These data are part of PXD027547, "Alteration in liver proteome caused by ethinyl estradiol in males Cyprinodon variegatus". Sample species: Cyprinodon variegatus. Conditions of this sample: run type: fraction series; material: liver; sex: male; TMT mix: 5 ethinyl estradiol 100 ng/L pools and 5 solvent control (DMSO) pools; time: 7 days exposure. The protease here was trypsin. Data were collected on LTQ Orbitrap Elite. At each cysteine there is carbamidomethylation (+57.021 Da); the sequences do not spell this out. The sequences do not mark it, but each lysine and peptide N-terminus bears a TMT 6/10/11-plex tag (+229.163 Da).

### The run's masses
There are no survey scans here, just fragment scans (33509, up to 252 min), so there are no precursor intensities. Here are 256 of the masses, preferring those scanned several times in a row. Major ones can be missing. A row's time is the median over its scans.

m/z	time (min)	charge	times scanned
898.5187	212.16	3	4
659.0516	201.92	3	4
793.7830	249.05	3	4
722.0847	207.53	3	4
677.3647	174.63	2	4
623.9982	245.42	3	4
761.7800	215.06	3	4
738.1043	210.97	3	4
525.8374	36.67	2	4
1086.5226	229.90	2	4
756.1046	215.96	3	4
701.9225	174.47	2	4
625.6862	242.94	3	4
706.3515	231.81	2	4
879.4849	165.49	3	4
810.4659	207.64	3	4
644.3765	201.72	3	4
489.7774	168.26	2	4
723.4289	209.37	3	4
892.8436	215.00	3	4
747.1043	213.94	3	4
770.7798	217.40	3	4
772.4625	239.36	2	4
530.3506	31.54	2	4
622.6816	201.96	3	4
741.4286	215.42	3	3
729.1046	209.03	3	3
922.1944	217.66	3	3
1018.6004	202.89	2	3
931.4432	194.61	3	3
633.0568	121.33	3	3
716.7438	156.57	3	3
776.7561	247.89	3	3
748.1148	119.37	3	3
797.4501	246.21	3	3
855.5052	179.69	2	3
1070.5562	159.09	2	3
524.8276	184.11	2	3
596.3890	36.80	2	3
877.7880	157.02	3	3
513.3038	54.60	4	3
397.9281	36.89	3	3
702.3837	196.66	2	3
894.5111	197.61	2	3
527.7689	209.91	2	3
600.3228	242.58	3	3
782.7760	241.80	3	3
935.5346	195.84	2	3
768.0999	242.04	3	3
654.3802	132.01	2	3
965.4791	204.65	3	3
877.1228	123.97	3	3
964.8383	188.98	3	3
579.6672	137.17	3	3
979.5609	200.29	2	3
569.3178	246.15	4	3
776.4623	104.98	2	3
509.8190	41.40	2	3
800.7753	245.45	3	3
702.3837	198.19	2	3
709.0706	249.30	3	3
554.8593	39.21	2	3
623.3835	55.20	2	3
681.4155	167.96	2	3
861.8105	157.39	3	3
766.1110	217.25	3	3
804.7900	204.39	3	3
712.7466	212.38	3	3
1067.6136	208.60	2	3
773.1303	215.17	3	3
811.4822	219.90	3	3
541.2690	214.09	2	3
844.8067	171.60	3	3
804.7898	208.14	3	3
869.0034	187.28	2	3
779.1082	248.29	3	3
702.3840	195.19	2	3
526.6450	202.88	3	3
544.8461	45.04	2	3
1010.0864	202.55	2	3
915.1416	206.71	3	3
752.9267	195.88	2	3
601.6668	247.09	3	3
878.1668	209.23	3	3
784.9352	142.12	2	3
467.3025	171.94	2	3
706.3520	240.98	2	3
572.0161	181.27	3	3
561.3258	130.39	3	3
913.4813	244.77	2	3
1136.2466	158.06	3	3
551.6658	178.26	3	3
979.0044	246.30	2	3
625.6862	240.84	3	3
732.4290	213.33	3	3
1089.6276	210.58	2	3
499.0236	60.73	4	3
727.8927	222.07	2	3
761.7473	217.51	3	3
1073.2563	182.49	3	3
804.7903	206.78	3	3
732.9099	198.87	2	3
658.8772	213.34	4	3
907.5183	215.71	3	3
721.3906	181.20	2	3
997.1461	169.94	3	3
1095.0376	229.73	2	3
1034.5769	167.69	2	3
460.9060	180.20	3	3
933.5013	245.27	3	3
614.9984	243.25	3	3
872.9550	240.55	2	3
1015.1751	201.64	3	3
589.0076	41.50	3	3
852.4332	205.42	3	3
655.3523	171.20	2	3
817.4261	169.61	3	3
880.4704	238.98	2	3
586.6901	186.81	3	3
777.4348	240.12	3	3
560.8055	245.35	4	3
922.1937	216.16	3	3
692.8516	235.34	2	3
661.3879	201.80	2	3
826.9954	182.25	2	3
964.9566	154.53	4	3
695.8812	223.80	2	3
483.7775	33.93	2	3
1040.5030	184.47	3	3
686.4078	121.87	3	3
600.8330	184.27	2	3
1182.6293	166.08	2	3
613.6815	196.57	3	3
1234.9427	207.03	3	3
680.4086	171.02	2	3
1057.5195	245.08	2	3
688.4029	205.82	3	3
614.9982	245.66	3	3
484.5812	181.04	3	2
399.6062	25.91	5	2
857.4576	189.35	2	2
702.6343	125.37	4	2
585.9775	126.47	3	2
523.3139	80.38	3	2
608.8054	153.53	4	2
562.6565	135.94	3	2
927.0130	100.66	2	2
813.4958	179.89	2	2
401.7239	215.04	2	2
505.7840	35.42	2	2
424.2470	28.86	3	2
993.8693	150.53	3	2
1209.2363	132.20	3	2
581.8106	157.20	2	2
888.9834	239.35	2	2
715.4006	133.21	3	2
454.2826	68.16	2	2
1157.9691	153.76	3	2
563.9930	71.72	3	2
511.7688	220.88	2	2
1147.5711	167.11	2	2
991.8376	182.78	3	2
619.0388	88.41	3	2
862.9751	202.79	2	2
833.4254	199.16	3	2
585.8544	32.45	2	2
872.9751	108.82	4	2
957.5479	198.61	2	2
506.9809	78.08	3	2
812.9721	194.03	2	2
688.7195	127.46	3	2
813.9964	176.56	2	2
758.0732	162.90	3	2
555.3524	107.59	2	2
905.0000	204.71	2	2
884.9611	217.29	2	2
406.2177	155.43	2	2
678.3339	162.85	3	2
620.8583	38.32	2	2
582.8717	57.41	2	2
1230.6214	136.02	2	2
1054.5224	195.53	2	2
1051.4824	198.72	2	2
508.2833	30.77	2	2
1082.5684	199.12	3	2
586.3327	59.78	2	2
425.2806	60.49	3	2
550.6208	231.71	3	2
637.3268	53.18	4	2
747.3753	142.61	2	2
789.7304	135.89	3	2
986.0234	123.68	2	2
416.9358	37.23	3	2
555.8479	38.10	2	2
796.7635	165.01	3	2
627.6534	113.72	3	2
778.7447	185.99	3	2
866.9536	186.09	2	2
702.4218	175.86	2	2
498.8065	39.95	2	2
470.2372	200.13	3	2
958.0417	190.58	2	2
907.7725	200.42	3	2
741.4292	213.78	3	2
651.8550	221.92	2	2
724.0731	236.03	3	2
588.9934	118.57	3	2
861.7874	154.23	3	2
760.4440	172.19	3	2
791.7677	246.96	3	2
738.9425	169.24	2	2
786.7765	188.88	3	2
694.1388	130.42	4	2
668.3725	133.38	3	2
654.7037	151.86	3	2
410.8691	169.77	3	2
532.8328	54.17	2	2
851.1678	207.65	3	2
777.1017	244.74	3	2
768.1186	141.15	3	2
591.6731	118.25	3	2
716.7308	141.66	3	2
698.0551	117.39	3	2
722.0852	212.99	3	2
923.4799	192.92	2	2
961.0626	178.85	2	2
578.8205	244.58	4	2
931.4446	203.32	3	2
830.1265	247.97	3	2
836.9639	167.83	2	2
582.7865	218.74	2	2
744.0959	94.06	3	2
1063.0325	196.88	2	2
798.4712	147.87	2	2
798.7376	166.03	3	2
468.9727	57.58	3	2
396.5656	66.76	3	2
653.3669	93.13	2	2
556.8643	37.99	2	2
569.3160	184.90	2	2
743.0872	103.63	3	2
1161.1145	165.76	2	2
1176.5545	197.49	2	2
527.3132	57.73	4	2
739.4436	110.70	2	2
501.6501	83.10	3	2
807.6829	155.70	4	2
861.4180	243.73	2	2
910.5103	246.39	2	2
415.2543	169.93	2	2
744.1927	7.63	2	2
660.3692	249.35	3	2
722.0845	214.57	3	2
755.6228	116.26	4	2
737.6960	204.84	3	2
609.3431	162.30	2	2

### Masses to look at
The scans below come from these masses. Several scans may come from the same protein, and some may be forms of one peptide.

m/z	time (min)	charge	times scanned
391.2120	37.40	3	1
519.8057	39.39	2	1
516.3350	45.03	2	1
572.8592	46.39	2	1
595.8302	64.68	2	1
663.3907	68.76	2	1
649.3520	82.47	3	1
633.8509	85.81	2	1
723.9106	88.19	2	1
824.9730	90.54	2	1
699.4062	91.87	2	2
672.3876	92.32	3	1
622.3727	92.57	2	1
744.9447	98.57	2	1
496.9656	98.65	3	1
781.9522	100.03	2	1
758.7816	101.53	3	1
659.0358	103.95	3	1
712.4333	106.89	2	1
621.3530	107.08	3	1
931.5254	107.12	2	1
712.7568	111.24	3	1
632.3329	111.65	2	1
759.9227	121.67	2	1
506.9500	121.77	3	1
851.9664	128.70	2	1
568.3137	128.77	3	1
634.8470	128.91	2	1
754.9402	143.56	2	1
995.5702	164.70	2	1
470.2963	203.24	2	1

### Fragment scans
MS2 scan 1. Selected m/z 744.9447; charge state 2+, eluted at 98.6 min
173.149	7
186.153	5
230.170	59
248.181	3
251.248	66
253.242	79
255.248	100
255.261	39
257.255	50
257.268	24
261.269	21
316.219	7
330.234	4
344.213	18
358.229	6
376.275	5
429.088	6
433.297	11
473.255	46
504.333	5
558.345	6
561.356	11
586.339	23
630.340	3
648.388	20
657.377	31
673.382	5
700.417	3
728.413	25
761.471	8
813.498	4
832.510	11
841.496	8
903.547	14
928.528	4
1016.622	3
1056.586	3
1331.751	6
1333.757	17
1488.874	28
First choice: NEIAALSGAGK, 99%
Interpreted peaks: 230.170 is intact tag; 316.219 is a1; 344.213 is b1; 376.275 is y1; 433.297 is y2; 473.255 is b2; 504.333 is y3; 558.345 is a3; 561.356 is y4; 586.339 is b3; 648.388 is y5; 657.377 is b4; 700.417 is a5; 728.413 is b5; 761.471 is y6; 813.498 is a6; 832.510 is y7; 841.496 is b6; 903.547 is y8; 928.528 is b7; 1016.622 is y9; 1056.586 is b9; 1488.874 is precursor

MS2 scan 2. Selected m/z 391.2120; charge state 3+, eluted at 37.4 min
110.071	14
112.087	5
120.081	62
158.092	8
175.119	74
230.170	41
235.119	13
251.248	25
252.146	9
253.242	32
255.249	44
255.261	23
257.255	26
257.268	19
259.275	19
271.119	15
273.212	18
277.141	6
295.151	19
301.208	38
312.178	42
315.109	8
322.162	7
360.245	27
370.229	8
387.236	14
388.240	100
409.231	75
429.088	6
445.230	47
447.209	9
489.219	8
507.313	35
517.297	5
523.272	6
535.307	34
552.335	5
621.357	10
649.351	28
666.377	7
First choice: ASFNNPHR, 99%
Interpreted peaks: 110.071 is imm H; 112.087 is imm R-17; 120.081 is imm F; 158.092 is y1-17; 175.119 is y1; 230.170 is intact tag; 235.119 is int PH; 273.212 is a1; 295.151 is y2-17; 301.208 is b1; 312.178 is y2; 360.245 is a2; 370.229 is b2-18; 388.240 is b2; 409.231 is y3; 507.313 is a3; 517.297 is b3-18; 523.272 is y4; 535.307 is b3; 621.357 is a4; 649.351 is b4

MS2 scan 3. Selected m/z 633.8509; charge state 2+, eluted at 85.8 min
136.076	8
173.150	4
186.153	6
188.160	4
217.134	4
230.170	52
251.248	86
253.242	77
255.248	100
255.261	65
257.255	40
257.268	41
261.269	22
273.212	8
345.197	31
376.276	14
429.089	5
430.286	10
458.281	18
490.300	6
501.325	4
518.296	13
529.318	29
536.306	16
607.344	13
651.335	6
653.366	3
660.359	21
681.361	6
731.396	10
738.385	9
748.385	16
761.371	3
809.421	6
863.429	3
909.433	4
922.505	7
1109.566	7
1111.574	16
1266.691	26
First choice: DLAMACK, 99%
Interpreted peaks: 230.170 is intact tag; 345.197 is b1; 376.276 is y1; 430.286 is a2; 458.281 is b2; 501.325 is a3; 518.296 is y2-18; 529.318 is b3; 536.306 is y2; 607.344 is y3; 660.359 is b4; 731.396 is b5; 738.385 is y4; 809.421 is y5; 922.505 is y6; 1266.691 is precursor

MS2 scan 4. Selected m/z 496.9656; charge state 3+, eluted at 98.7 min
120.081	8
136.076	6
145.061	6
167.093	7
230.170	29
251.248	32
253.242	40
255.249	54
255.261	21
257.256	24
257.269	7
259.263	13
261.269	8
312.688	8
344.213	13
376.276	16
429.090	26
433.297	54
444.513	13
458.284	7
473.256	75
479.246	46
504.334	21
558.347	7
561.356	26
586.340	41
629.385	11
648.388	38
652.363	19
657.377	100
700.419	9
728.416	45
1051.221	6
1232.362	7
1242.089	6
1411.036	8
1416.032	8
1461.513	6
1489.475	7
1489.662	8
The same neutral mass as scan 1, in a different charge state and at about the same time. Shared peaks include scan 1's b3, b4, b5, y1, y2, y3, y4 and y5.
First choice: NEIAALSGAGK, 99%
Interpreted peaks: 145.061 is int SG; 230.170 is intact tag; 344.213 is b1; 376.276 is y1; 433.297 is y2; 473.256 is b2; 504.334 is y3; 558.347 is a3; 561.356 is y4; 586.340 is b3; 629.385 is a4; 648.388 is y5; 657.377 is b4; 700.419 is a5; 728.416 is b5

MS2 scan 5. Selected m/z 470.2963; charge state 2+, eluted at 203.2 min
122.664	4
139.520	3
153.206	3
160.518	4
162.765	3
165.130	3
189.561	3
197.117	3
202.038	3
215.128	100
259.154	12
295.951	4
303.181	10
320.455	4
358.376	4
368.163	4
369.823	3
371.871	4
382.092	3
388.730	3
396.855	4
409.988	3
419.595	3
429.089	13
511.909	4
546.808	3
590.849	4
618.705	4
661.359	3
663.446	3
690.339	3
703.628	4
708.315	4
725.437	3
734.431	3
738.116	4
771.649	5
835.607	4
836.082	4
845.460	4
First choice: unidentified

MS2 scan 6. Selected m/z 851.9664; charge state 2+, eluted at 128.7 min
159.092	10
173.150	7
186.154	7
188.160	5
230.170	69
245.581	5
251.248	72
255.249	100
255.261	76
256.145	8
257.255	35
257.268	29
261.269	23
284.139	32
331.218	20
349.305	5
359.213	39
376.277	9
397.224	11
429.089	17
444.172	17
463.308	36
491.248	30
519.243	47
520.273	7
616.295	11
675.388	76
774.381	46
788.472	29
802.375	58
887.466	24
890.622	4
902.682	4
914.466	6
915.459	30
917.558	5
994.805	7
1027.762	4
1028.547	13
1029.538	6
First choice: ECPWILPDSK, 99%
Interpreted peaks: 159.092 is imm W; 230.170 is intact tag; 331.218 is a1; 359.213 is b1; 376.277 is y1; 397.224 is int PWI; 444.172 is int CPW; 463.308 is y2; 491.248 is a2; 519.243 is b2; 616.295 is b3; 675.388 is y4; 774.381 is a4; 788.472 is y5; 802.375 is b4; 887.466 is a5; 915.459 is b5; 1028.547 is b6

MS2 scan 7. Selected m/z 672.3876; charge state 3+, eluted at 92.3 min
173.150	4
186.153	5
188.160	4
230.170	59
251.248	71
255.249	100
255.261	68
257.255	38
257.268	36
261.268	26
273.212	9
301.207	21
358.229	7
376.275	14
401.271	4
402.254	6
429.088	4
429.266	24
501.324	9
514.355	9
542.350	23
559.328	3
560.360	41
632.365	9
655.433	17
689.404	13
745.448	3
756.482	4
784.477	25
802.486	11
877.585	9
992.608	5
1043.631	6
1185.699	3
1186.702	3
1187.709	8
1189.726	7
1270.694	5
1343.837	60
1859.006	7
First choice: ATVMIYDDGSKK, 90%
Interpreted peaks: 230.170 is intact tag; 273.212 is a1; 301.207 is b1; 376.275 is y1; 402.254 is b2; 501.324 is b3; 632.365 is b4; 745.448 is b5; 877.585 is y4; 992.608 is y5; 1270.694 is y7

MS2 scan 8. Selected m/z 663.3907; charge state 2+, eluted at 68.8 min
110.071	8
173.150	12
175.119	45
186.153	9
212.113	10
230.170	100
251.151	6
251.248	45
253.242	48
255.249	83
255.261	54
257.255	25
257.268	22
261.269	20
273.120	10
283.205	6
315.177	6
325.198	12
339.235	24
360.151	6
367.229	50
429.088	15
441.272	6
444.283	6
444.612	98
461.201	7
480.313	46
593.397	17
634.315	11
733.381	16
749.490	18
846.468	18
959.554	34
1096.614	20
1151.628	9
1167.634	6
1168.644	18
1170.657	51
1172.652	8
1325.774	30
First choice: HLIVGVTSDR, 99%
Interpreted peaks: 110.071 is imm H; 175.119 is y1; 230.170 is intact tag; 273.120 is y2-17; 339.235 is a1; 360.151 is y3-17; 367.229 is b1; 461.201 is y4-17; 480.313 is b2; 593.397 is b3; 634.315 is y6; 733.381 is y7; 749.490 is b5; 846.468 is y8; 959.554 is y9; 1325.774 is precursor

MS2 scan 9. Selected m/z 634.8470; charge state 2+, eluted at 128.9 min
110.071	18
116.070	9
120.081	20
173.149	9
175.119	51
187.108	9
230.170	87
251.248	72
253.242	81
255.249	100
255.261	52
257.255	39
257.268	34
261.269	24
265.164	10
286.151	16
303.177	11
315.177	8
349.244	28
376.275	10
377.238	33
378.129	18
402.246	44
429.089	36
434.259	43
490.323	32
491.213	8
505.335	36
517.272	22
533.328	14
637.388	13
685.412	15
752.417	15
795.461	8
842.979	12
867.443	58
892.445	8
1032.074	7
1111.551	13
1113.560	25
First choice: FLFDDVQR, 99%
Interpreted peaks: 120.081 is imm F; 175.119 is y1; 230.170 is intact tag; 286.151 is y2-17; 303.177 is y2; 349.244 is a1; 377.238 is b1; 378.129 is int FDD; 402.246 is y3; 490.323 is b2; 491.213 is int LFDD; 517.272 is y4; 637.388 is b3; 752.417 is b4; 867.443 is b5; 892.445 is y7

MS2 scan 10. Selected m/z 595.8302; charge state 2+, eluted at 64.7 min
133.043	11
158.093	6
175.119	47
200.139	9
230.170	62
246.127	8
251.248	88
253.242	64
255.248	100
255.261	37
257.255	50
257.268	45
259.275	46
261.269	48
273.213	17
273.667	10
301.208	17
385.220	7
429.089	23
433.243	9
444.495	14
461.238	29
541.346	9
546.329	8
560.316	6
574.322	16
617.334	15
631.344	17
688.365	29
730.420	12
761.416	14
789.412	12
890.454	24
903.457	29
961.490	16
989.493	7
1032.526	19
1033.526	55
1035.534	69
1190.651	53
First choice: ACIGGTNIR, 50%; alternatively ACIGGTNLR, 50%
Interpreted peaks (first sequence): 133.043 is imm C(cam); 158.093 is y1-17; 175.119 is y1; 230.170 is intact tag; 273.213 is a1; 301.208 is b1; 385.220 is y3-17; 433.243 is a2; 461.238 is b2; 546.329 is a3; 560.316 is y5; 574.322 is b3; 617.334 is y6; 631.344 is b4; 688.365 is b5; 730.420 is y7; 761.416 is a6; 789.412 is b6; 890.454 is y8; 903.457 is b7; 1190.651 is precursor

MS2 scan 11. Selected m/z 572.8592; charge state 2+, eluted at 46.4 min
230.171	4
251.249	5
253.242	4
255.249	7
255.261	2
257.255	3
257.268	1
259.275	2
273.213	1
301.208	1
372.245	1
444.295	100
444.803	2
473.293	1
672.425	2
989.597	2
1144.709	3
First choice: AATPAQK, 90%
Interpreted peaks: 230.171 is intact tag; 273.213 is a1; 301.208 is b1; 372.245 is b2; 473.293 is b3; 672.425 is y4; 1144.709 is precursor

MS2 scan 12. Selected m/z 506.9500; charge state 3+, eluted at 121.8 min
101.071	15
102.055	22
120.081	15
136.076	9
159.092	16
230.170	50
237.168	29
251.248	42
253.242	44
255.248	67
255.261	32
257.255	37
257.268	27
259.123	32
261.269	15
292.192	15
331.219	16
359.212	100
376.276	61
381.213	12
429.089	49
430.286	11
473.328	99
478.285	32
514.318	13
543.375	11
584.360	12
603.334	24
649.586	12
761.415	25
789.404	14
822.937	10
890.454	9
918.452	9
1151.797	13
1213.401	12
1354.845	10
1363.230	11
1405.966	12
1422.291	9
First choice: EFPWEQPK, 99%
Interpreted peaks: 101.071 is imm Q; 102.055 is imm E; 120.081 is imm F; 159.092 is imm W; 230.170 is intact tag; 237.168 is y2(2+); 331.219 is a1; 359.212 is b1; 376.276 is y1; 473.328 is y2; 478.285 is a2; 584.360 is y3-17; 603.334 is b3; 890.454 is a5; 918.452 is b5

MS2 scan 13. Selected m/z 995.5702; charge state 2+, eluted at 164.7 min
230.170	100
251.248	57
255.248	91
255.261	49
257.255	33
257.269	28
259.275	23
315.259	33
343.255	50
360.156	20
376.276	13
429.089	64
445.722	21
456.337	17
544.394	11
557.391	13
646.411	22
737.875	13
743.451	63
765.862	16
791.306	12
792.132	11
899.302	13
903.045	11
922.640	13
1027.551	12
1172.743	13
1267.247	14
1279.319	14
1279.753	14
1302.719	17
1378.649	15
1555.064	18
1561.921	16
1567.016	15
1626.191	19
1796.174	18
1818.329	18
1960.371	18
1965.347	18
First choice: LLTADPFDLEAQAK, 70%; alternatively another sequence or form, 30%
Interpreted peaks: 230.170 is intact tag; 315.259 is a1; 343.255 is b1; 360.156 is int DPF; 376.276 is y1; 456.337 is b2; 557.391 is b3; 646.411 is y4; 743.451 is b5

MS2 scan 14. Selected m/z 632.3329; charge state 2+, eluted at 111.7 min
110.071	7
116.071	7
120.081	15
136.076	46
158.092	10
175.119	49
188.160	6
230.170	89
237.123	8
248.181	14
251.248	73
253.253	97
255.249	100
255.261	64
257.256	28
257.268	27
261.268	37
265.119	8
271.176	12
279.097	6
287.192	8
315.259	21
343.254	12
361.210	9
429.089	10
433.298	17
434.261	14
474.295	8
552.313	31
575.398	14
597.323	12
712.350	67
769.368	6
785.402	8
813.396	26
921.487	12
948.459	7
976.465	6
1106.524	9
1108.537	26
First choice: GFYDTYLR, 99%
Interpreted peaks: 120.081 is imm F; 136.076 is imm Y; 158.092 is y1-17; 175.119 is y1; 230.170 is intact tag; 271.176 is y2-17; 287.192 is b1; 434.261 is b2; 552.313 is y4; 597.323 is b3; 712.350 is b4; 785.402 is a5; 813.396 is b5; 976.465 is b6

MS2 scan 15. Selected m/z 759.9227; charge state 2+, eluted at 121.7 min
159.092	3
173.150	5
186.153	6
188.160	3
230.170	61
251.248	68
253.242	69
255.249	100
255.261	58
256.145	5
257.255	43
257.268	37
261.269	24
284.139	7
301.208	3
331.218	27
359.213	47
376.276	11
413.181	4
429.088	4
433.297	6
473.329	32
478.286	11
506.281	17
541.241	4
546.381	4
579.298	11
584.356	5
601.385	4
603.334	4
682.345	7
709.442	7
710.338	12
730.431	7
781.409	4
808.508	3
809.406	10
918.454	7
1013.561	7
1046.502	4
Same neutral mass as scan 12, at another charge and at about the same time. The peaks in common include scan 12's b1, b3, b5, y1 and y2.
First choice: EFPWEQPK, 99%
Interpreted peaks: 159.092 is imm W; 230.170 is intact tag; 331.218 is a1; 359.213 is b1; 376.276 is y1; 413.181 is int PWE; 473.329 is y2; 478.286 is a2; 506.281 is b2; 541.241 is int PWEQ; 584.356 is y3-17; 601.385 is y3; 603.334 is b3; 730.431 is y4; 918.454 is b5; 1013.561 is y6
Looks chimeric with: EYGMVYLGK, 2+, precursor 759.43. Ions: 433.297 is y2; 546.381 is y3; 579.298 is b3; 709.442 is y4; 710.338 is b4; 808.508 is y5; 809.406 is b5

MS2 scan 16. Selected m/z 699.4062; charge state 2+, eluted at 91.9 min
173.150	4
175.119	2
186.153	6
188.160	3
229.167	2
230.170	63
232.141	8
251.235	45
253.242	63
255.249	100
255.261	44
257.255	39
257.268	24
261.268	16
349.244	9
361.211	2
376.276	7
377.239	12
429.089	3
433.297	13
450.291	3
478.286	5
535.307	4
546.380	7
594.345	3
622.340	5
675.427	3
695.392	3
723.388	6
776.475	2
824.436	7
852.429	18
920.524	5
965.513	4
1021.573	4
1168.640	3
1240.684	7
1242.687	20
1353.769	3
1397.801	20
First choice: QYTETLGK, 75%; alternatively QYTTELGK, 15%
Interpreted peaks (first sequence): 230.170 is intact tag; 376.276 is y1; 433.297 is y2; 546.380 is y3; 594.345 is a3; 622.340 is b3; 776.475 is y5; 824.436 is a5; 852.429 is b5; 965.513 is b6; 1397.801 is precursor

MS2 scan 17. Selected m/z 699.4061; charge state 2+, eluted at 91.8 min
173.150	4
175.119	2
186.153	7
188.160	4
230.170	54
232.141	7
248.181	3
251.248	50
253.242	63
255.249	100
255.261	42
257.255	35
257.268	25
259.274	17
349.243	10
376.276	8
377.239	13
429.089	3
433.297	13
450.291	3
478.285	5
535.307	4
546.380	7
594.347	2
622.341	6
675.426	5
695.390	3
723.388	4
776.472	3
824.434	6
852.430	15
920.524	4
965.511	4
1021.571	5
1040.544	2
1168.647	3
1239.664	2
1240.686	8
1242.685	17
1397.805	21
First choice: QYTETLGK, 65%; alternatively QYTTELGK, 25%
Interpreted peaks (first sequence): 230.170 is intact tag; 376.276 is y1; 433.297 is y2; 546.380 is y3; 594.347 is a3; 622.341 is b3; 776.472 is y5; 824.434 is a5; 852.430 is b5; 965.511 is b6; 1397.805 is precursor

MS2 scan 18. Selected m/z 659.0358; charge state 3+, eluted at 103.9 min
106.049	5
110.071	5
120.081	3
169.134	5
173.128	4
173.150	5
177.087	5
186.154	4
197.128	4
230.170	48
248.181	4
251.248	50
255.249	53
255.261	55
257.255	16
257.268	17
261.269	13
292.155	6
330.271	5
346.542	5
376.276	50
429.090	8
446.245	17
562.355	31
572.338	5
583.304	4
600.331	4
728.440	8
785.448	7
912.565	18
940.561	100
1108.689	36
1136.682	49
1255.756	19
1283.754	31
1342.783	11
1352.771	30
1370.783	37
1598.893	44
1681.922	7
First choice: TDHKPVFSIDTVAS, 99%
Interpreted peaks: 106.049 is y1; 110.071 is imm H; 120.081 is imm F; 169.134 is int PV-28; 177.087 is y2; 197.128 is int PV; 230.170 is intact tag; 292.155 is b3(2+); 446.245 is b2; 583.304 is b3; 912.565 is a4; 940.561 is b4; 1108.689 is a6; 1136.682 is b6; 1255.756 is a7; 1283.754 is b7; 1342.783 is a8; 1352.771 is b8-18; 1370.783 is b8; 1598.893 is b10; 1681.922 is b11-18

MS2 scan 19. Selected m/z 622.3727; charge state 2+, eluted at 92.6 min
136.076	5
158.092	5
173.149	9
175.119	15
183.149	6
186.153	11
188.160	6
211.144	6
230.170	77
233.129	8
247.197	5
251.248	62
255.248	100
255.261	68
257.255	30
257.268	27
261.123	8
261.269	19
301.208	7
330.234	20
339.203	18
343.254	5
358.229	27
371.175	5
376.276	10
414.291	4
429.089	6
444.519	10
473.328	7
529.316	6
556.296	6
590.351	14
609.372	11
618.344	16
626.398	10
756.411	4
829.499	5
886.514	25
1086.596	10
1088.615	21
First choice: QPYPLQIR, 90%
Interpreted peaks: 136.076 is imm Y; 158.092 is y1-17; 175.119 is y1; 230.170 is intact tag; 330.234 is a1; 339.203 is int PLQ; 358.229 is b1; 590.351 is a3; 609.372 is y5-17; 618.344 is b3; 626.398 is y5; 886.514 is y7

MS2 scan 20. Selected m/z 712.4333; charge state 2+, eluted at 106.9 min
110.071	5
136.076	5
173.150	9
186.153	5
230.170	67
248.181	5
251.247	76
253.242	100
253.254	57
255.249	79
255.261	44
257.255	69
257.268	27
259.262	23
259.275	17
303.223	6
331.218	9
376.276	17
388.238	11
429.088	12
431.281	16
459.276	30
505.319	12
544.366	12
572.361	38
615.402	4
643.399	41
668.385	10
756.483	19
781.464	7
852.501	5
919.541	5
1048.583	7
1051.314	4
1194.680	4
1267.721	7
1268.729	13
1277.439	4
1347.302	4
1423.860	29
First choice: TGALALYEK, 99%
Interpreted peaks: 136.076 is imm Y; 230.170 is intact tag; 303.223 is a1; 331.218 is b1; 376.276 is y1; 388.238 is b2; 431.281 is a3; 459.276 is b3; 505.319 is y2; 544.366 is a4; 572.361 is b4; 615.402 is a5; 643.399 is b5; 668.385 is y3; 756.483 is b6; 781.464 is y4; 852.501 is y5; 919.541 is b7; 1048.583 is b8; 1423.860 is precursor

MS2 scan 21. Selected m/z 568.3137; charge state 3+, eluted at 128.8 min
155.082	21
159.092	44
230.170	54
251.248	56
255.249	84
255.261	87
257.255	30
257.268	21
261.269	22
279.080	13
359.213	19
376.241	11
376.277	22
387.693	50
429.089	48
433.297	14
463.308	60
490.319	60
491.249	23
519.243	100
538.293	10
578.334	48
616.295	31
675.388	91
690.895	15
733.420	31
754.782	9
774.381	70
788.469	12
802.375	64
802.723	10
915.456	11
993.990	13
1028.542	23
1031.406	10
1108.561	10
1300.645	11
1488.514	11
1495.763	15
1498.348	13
Same neutral mass as scan 6, in a different charge state and at about the same time. The peaks in common include scan 6's b3, b4, b5, b6, y1, y2, y4 and y5.
First choice: ECPWILPDSK, 99%
Interpreted peaks: 159.092 is imm W; 230.170 is intact tag; 359.213 is b1; 376.277 is y1; 463.308 is y2; 491.249 is a2; 519.243 is b2; 578.334 is y3; 616.295 is b3; 675.388 is y4; 774.381 is a4; 788.469 is y5; 802.375 is b4; 915.456 is b5; 1028.542 is b6

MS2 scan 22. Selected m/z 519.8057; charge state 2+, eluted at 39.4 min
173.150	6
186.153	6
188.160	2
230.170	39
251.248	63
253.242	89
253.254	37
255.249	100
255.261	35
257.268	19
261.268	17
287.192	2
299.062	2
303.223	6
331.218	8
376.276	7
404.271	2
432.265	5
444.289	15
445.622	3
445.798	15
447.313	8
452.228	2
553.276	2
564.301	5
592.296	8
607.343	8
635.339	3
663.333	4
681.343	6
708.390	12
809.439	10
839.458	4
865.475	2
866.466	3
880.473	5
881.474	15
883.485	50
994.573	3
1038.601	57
First choice: unknown

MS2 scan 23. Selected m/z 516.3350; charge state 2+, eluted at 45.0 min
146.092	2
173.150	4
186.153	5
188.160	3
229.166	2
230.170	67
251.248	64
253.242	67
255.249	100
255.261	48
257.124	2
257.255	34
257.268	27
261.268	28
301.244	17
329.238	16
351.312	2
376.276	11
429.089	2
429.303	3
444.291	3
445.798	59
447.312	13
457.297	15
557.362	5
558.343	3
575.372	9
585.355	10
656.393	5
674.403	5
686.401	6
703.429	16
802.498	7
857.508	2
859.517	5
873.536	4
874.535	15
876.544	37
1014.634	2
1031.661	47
First choice: unassigned

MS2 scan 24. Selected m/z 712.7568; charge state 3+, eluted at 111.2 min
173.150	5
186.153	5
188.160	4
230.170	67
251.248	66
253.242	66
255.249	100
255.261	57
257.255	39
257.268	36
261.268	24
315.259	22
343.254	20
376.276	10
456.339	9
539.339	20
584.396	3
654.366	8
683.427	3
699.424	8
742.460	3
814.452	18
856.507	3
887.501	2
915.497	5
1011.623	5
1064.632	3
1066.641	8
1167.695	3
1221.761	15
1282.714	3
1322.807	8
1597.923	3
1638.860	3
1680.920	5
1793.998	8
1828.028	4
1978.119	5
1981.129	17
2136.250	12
First choice: ILQDDTPIKDYK, 99%
Interpreted peaks: 230.170 is intact tag; 315.259 is a1; 343.254 is b1; 376.276 is y1; 456.339 is b2; 539.339 is y2; 584.396 is b3; 654.366 is y3; 683.427 is int PIKD; 699.424 is b4; 814.452 is b5; 887.501 is a6; 915.497 is b6; 1011.623 is y4; 1221.761 is y6; 1322.807 is y7; 1597.923 is b10; 1680.920 is y10; 1793.998 is y11; 2136.250 is precursor

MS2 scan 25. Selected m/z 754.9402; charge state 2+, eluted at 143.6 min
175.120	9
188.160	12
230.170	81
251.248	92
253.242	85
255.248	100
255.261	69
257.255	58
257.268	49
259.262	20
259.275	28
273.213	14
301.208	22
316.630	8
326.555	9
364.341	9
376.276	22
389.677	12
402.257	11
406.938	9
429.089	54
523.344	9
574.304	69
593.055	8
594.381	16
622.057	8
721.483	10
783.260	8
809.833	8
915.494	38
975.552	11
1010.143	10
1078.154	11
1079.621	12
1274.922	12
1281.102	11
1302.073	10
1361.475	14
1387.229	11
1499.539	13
First choice: ATGDILDAFK, 85%; alternatively another sequence or form, 15%
Interpreted peaks: 230.170 is intact tag; 273.213 is a1; 301.208 is b1; 376.276 is y1; 402.257 is b2; 523.344 is y2; 574.304 is b4; 594.381 is y3; 915.494 is b7

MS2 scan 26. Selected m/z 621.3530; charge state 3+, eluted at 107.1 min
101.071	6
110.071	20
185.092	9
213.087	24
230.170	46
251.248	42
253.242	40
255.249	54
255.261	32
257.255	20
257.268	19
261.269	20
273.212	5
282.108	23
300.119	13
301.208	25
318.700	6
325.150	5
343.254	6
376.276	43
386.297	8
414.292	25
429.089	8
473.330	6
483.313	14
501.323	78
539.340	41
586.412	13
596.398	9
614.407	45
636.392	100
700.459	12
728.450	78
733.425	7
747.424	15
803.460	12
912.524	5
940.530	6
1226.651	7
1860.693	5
First choice: AISINPDSAQPYK, 99%
Interpreted peaks: 101.071 is imm Q; 185.092 is int PD-28; 213.087 is int PD; 230.170 is intact tag; 273.212 is a1; 282.108 is int PDS-18; 300.119 is int PDS; 301.208 is b1; 318.700 is y3(2+); 376.276 is y1; 386.297 is a2; 414.292 is b2; 473.330 is a3; 483.313 is b3-18; 501.323 is b3; 539.340 is y2; 586.412 is a4; 596.398 is b4-18; 614.407 is b4; 636.392 is y3; 700.459 is a5; 728.450 is b5; 747.424 is y4-17; 940.530 is b7; 1226.651 is b10

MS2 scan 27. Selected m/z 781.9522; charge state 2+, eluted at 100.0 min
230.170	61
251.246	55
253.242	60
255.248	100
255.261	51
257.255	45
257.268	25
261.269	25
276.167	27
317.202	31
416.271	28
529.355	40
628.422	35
First choice: SVLVIGTTGTETR, 90%
Interpreted peaks: 230.170 is intact tag; 276.167 is y2; 317.202 is b1; 416.271 is b2; 529.355 is b3; 628.422 is b4

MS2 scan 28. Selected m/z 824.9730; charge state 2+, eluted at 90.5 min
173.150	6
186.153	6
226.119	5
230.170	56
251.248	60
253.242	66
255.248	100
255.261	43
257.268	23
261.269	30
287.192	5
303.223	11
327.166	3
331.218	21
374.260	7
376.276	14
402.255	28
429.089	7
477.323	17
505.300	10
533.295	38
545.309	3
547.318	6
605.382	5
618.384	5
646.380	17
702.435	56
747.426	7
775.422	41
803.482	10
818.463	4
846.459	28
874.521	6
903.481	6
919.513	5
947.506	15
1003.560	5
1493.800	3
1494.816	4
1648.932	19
First choice: TAMLEATPQTK, 99%
Interpreted peaks: 226.119 is int PQ; 230.170 is intact tag; 303.223 is a1; 327.166 is int TPQ; 331.218 is b1; 374.260 is a2; 376.276 is y1; 402.255 is b2; 477.323 is y2; 505.300 is a3; 533.295 is b3; 605.382 is y3; 618.384 is a4; 646.380 is b4; 702.435 is y4; 747.426 is a5; 775.422 is b5; 803.482 is y5; 818.463 is a6; 846.459 is b6; 874.521 is y6; 919.513 is a7; 947.506 is b7; 1003.560 is y7; 1648.932 is precursor

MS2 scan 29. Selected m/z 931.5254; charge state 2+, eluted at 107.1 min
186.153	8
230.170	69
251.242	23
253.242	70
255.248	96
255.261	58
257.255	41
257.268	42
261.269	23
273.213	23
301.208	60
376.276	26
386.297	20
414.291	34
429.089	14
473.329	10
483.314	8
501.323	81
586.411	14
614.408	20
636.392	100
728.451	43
Same neutral mass as scan 26, at another charge and at about the same time. Recurring here: that scan's b1, b2, b3, b4, b5, y1 and y3.
First choice: AISINPDSAQPYK, 99%
Interpreted peaks: 230.170 is intact tag; 273.213 is a1; 301.208 is b1; 376.276 is y1; 386.297 is a2; 414.291 is b2; 473.329 is a3; 483.314 is b3-18; 501.323 is b3; 586.411 is a4; 614.408 is b4; 636.392 is y3; 728.451 is b5

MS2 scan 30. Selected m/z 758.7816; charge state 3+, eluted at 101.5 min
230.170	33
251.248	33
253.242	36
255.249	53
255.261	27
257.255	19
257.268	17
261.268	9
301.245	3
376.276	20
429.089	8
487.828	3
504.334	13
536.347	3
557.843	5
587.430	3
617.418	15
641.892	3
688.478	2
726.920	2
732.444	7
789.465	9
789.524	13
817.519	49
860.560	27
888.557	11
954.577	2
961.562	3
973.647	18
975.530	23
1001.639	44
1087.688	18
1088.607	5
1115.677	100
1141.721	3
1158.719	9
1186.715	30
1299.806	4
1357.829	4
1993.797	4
First choice: KTEAINALGEGDLQK, 99%
Interpreted peaks: 230.170 is intact tag; 376.276 is y1; 504.334 is y2; 587.430 is b1; 617.418 is y3; 641.892 is b8-17(2+); 688.478 is b2; 732.444 is y4; 789.465 is y5; 789.524 is a3; 817.519 is b3; 860.560 is a4; 888.557 is b4; 973.647 is a5; 975.530 is y7; 1001.639 is b5; 1087.688 is a6; 1088.607 is y8; 1115.677 is b6; 1158.719 is a7; 1186.715 is b7; 1299.806 is b8

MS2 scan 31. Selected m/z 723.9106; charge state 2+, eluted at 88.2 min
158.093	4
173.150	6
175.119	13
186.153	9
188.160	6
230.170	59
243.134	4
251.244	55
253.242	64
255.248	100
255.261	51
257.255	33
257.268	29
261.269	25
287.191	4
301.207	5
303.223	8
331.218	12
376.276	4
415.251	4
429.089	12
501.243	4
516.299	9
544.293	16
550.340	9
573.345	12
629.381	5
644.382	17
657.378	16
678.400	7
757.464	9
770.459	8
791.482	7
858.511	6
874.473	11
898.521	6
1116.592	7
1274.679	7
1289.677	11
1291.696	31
First choice: TLEALTANQTR, 90%
Interpreted peaks: 158.093 is y1-17; 175.119 is y1; 230.170 is intact tag; 303.223 is a1; 331.218 is b1; 501.243 is y4-17; 573.345 is b3; 644.382 is b4; 757.464 is b5; 858.511 is b6; 874.473 is y8; 1116.592 is y10

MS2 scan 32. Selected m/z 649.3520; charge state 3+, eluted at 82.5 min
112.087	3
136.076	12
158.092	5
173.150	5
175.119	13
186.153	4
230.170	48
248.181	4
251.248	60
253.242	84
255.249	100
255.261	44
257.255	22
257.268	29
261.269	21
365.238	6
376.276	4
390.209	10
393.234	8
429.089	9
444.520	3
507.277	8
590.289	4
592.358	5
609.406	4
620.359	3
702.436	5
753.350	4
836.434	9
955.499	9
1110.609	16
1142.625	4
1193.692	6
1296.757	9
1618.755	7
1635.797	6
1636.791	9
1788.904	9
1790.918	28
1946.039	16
First choice: YNLTDKYAEGSAR, 99%
Interpreted peaks: 112.087 is imm R-17; 136.076 is imm Y; 158.092 is y1-17; 175.119 is y1; 230.170 is intact tag; 365.238 is a1; 390.209 is y4; 393.234 is b1; 507.277 is b2; 590.289 is y6; 620.359 is b3; 753.350 is y7; 836.434 is b5; 1110.609 is y8; 1193.692 is b6; 1946.039 is precursor

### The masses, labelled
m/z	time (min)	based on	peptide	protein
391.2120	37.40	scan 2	ASFNNPHR	UV excision repair protein RAD23 (A0A3Q2DCG1)
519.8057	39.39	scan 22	unknown	-
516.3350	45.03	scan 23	unknown	-
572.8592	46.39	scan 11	AATPAQK	Eukaryotic translation initiation factor 4 gamma, 1a (A0A3Q2GB81)
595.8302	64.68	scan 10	ACIGGTNIR (I or L uncertain)	RNA helicase (A0A3Q2EFN2)
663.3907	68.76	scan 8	HLIVGVTSDR	ATP synthase subunit gamma (A0A3Q2DDK9)
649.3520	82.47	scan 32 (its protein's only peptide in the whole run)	YNLTDKYAEGSAR	Nuclear protein 1b (A0A3Q2D0X7) (rests on one peptide)
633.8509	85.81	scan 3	DLAMACK	ST13 Hsp70 interacting protein (A0A3Q2E096)
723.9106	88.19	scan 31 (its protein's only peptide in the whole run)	TLEALTANQTR	Acyl-CoA-binding domain-containing protein 5 (A0A3Q2DMB9) (rests on one peptide)
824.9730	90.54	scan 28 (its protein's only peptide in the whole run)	TAMLEATPQTK	Monocarboxylate transporter 1 (A0A3Q2CSP5) (rests on one peptide)
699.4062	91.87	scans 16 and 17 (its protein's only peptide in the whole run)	QYTETLGK (uncertain)	URB1 ribosome biogenesis homolog (A0A3Q2CN31), if the peptide is right (rests on one peptide)
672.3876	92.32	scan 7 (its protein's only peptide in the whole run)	ATVMIYDDGSKK	Vasodilator-stimulated phosphoprotein (A0A3Q2DZZ7) (rests on one peptide)
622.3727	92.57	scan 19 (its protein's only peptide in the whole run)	QPYPLQIR	Endoplasmic reticulum membrane protein complex subunit 7 (A0A3Q2D870) (rests on one peptide)
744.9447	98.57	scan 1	NEIAALSGAGK	ATP synthase subunit gamma (A0A3Q2DDK9)
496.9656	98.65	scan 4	NEIAALSGAGK	ATP synthase subunit gamma (A0A3Q2DDK9)
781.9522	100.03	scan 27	SVLVIGTTGTETR	DNA-damage inducible protein 2 (A0A3Q2DE73)
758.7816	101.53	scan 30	KTEAINALGEGDLQK	ST13 Hsp70 interacting protein (A0A3Q2E096)
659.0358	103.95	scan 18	TDHKPVFSIDTVAS	ATP synthase subunit gamma (A0A3Q2DDK9)
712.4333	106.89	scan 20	TGALALYEK	ATP synthase subunit gamma (A0A3Q2DDK9)
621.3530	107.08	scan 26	AISINPDSAQPYK	ST13 Hsp70 interacting protein (A0A3Q2E096)
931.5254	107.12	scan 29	AISINPDSAQPYK	ST13 Hsp70 interacting protein (A0A3Q2E096)
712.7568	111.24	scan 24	ILQDDTPIKDYK	UV excision repair protein RAD23 (A0A3Q2DCG1)
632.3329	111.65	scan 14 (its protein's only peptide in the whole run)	GFYDTYLR	5-formyltetrahydrofolate cyclo-ligase (A0A3Q2DNC6) (rests on one peptide)
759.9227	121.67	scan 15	EFPWEQPK	S-adenosylmethionine synthase (A0A3Q2DDT7)
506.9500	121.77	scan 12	EFPWEQPK	S-adenosylmethionine synthase (A0A3Q2DDT7)
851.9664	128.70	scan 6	ECPWILPDSK	S-adenosylmethionine synthase (A0A3Q2DDT7)
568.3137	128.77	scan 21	ECPWILPDSK	S-adenosylmethionine synthase (A0A3Q2DDT7)
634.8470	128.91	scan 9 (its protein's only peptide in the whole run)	FLFDDVQR	Plectin a (A0A3Q2EA17) (rests on one peptide)
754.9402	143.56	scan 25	ATGDILDAFK	Eukaryotic translation initiation factor 4 gamma, 1a (A0A3Q2GB81)
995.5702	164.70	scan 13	LLTADPFDLEAQAK (uncertain)	DNA-damage inducible protein 2 (A0A3Q2DE73), if the peptide is right
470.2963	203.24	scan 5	unknown	-

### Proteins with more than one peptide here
- Scans 1, 4, 8, 18 and 20: 4 peptides of ATP synthase subunit gamma (A0A3Q2DDK9). These scans cover residues 79-87, 100-109, 125-135 and 207-220 of its 307 residues.
- Scans 2 and 24: 2 peptides of UV excision repair protein RAD23 (A0A3Q2DCG1). These scans cover residues 52-63 and 189-196 of its 351 residues.
- Scans 3, 26, 29 and 30: 3 peptides of ST13 Hsp70 interacting protein (A0A3Q2E096). These scans cover residues 121-135, 177-189 and 207-213 of its 356 residues.
- Scans 6, 12, 15 and 21: 2 peptides of S-adenosylmethionine synthase (A0A3Q2DDT7). These scans cover residues 167-176 and 379-386 of its 390 residues.
- Scans 11 and 25: 2 peptides of Eukaryotic translation initiation factor 4 gamma, 1a (A0A3Q2GB81). These scans cover residues 513-519 and 571-580 of its 1694 residues.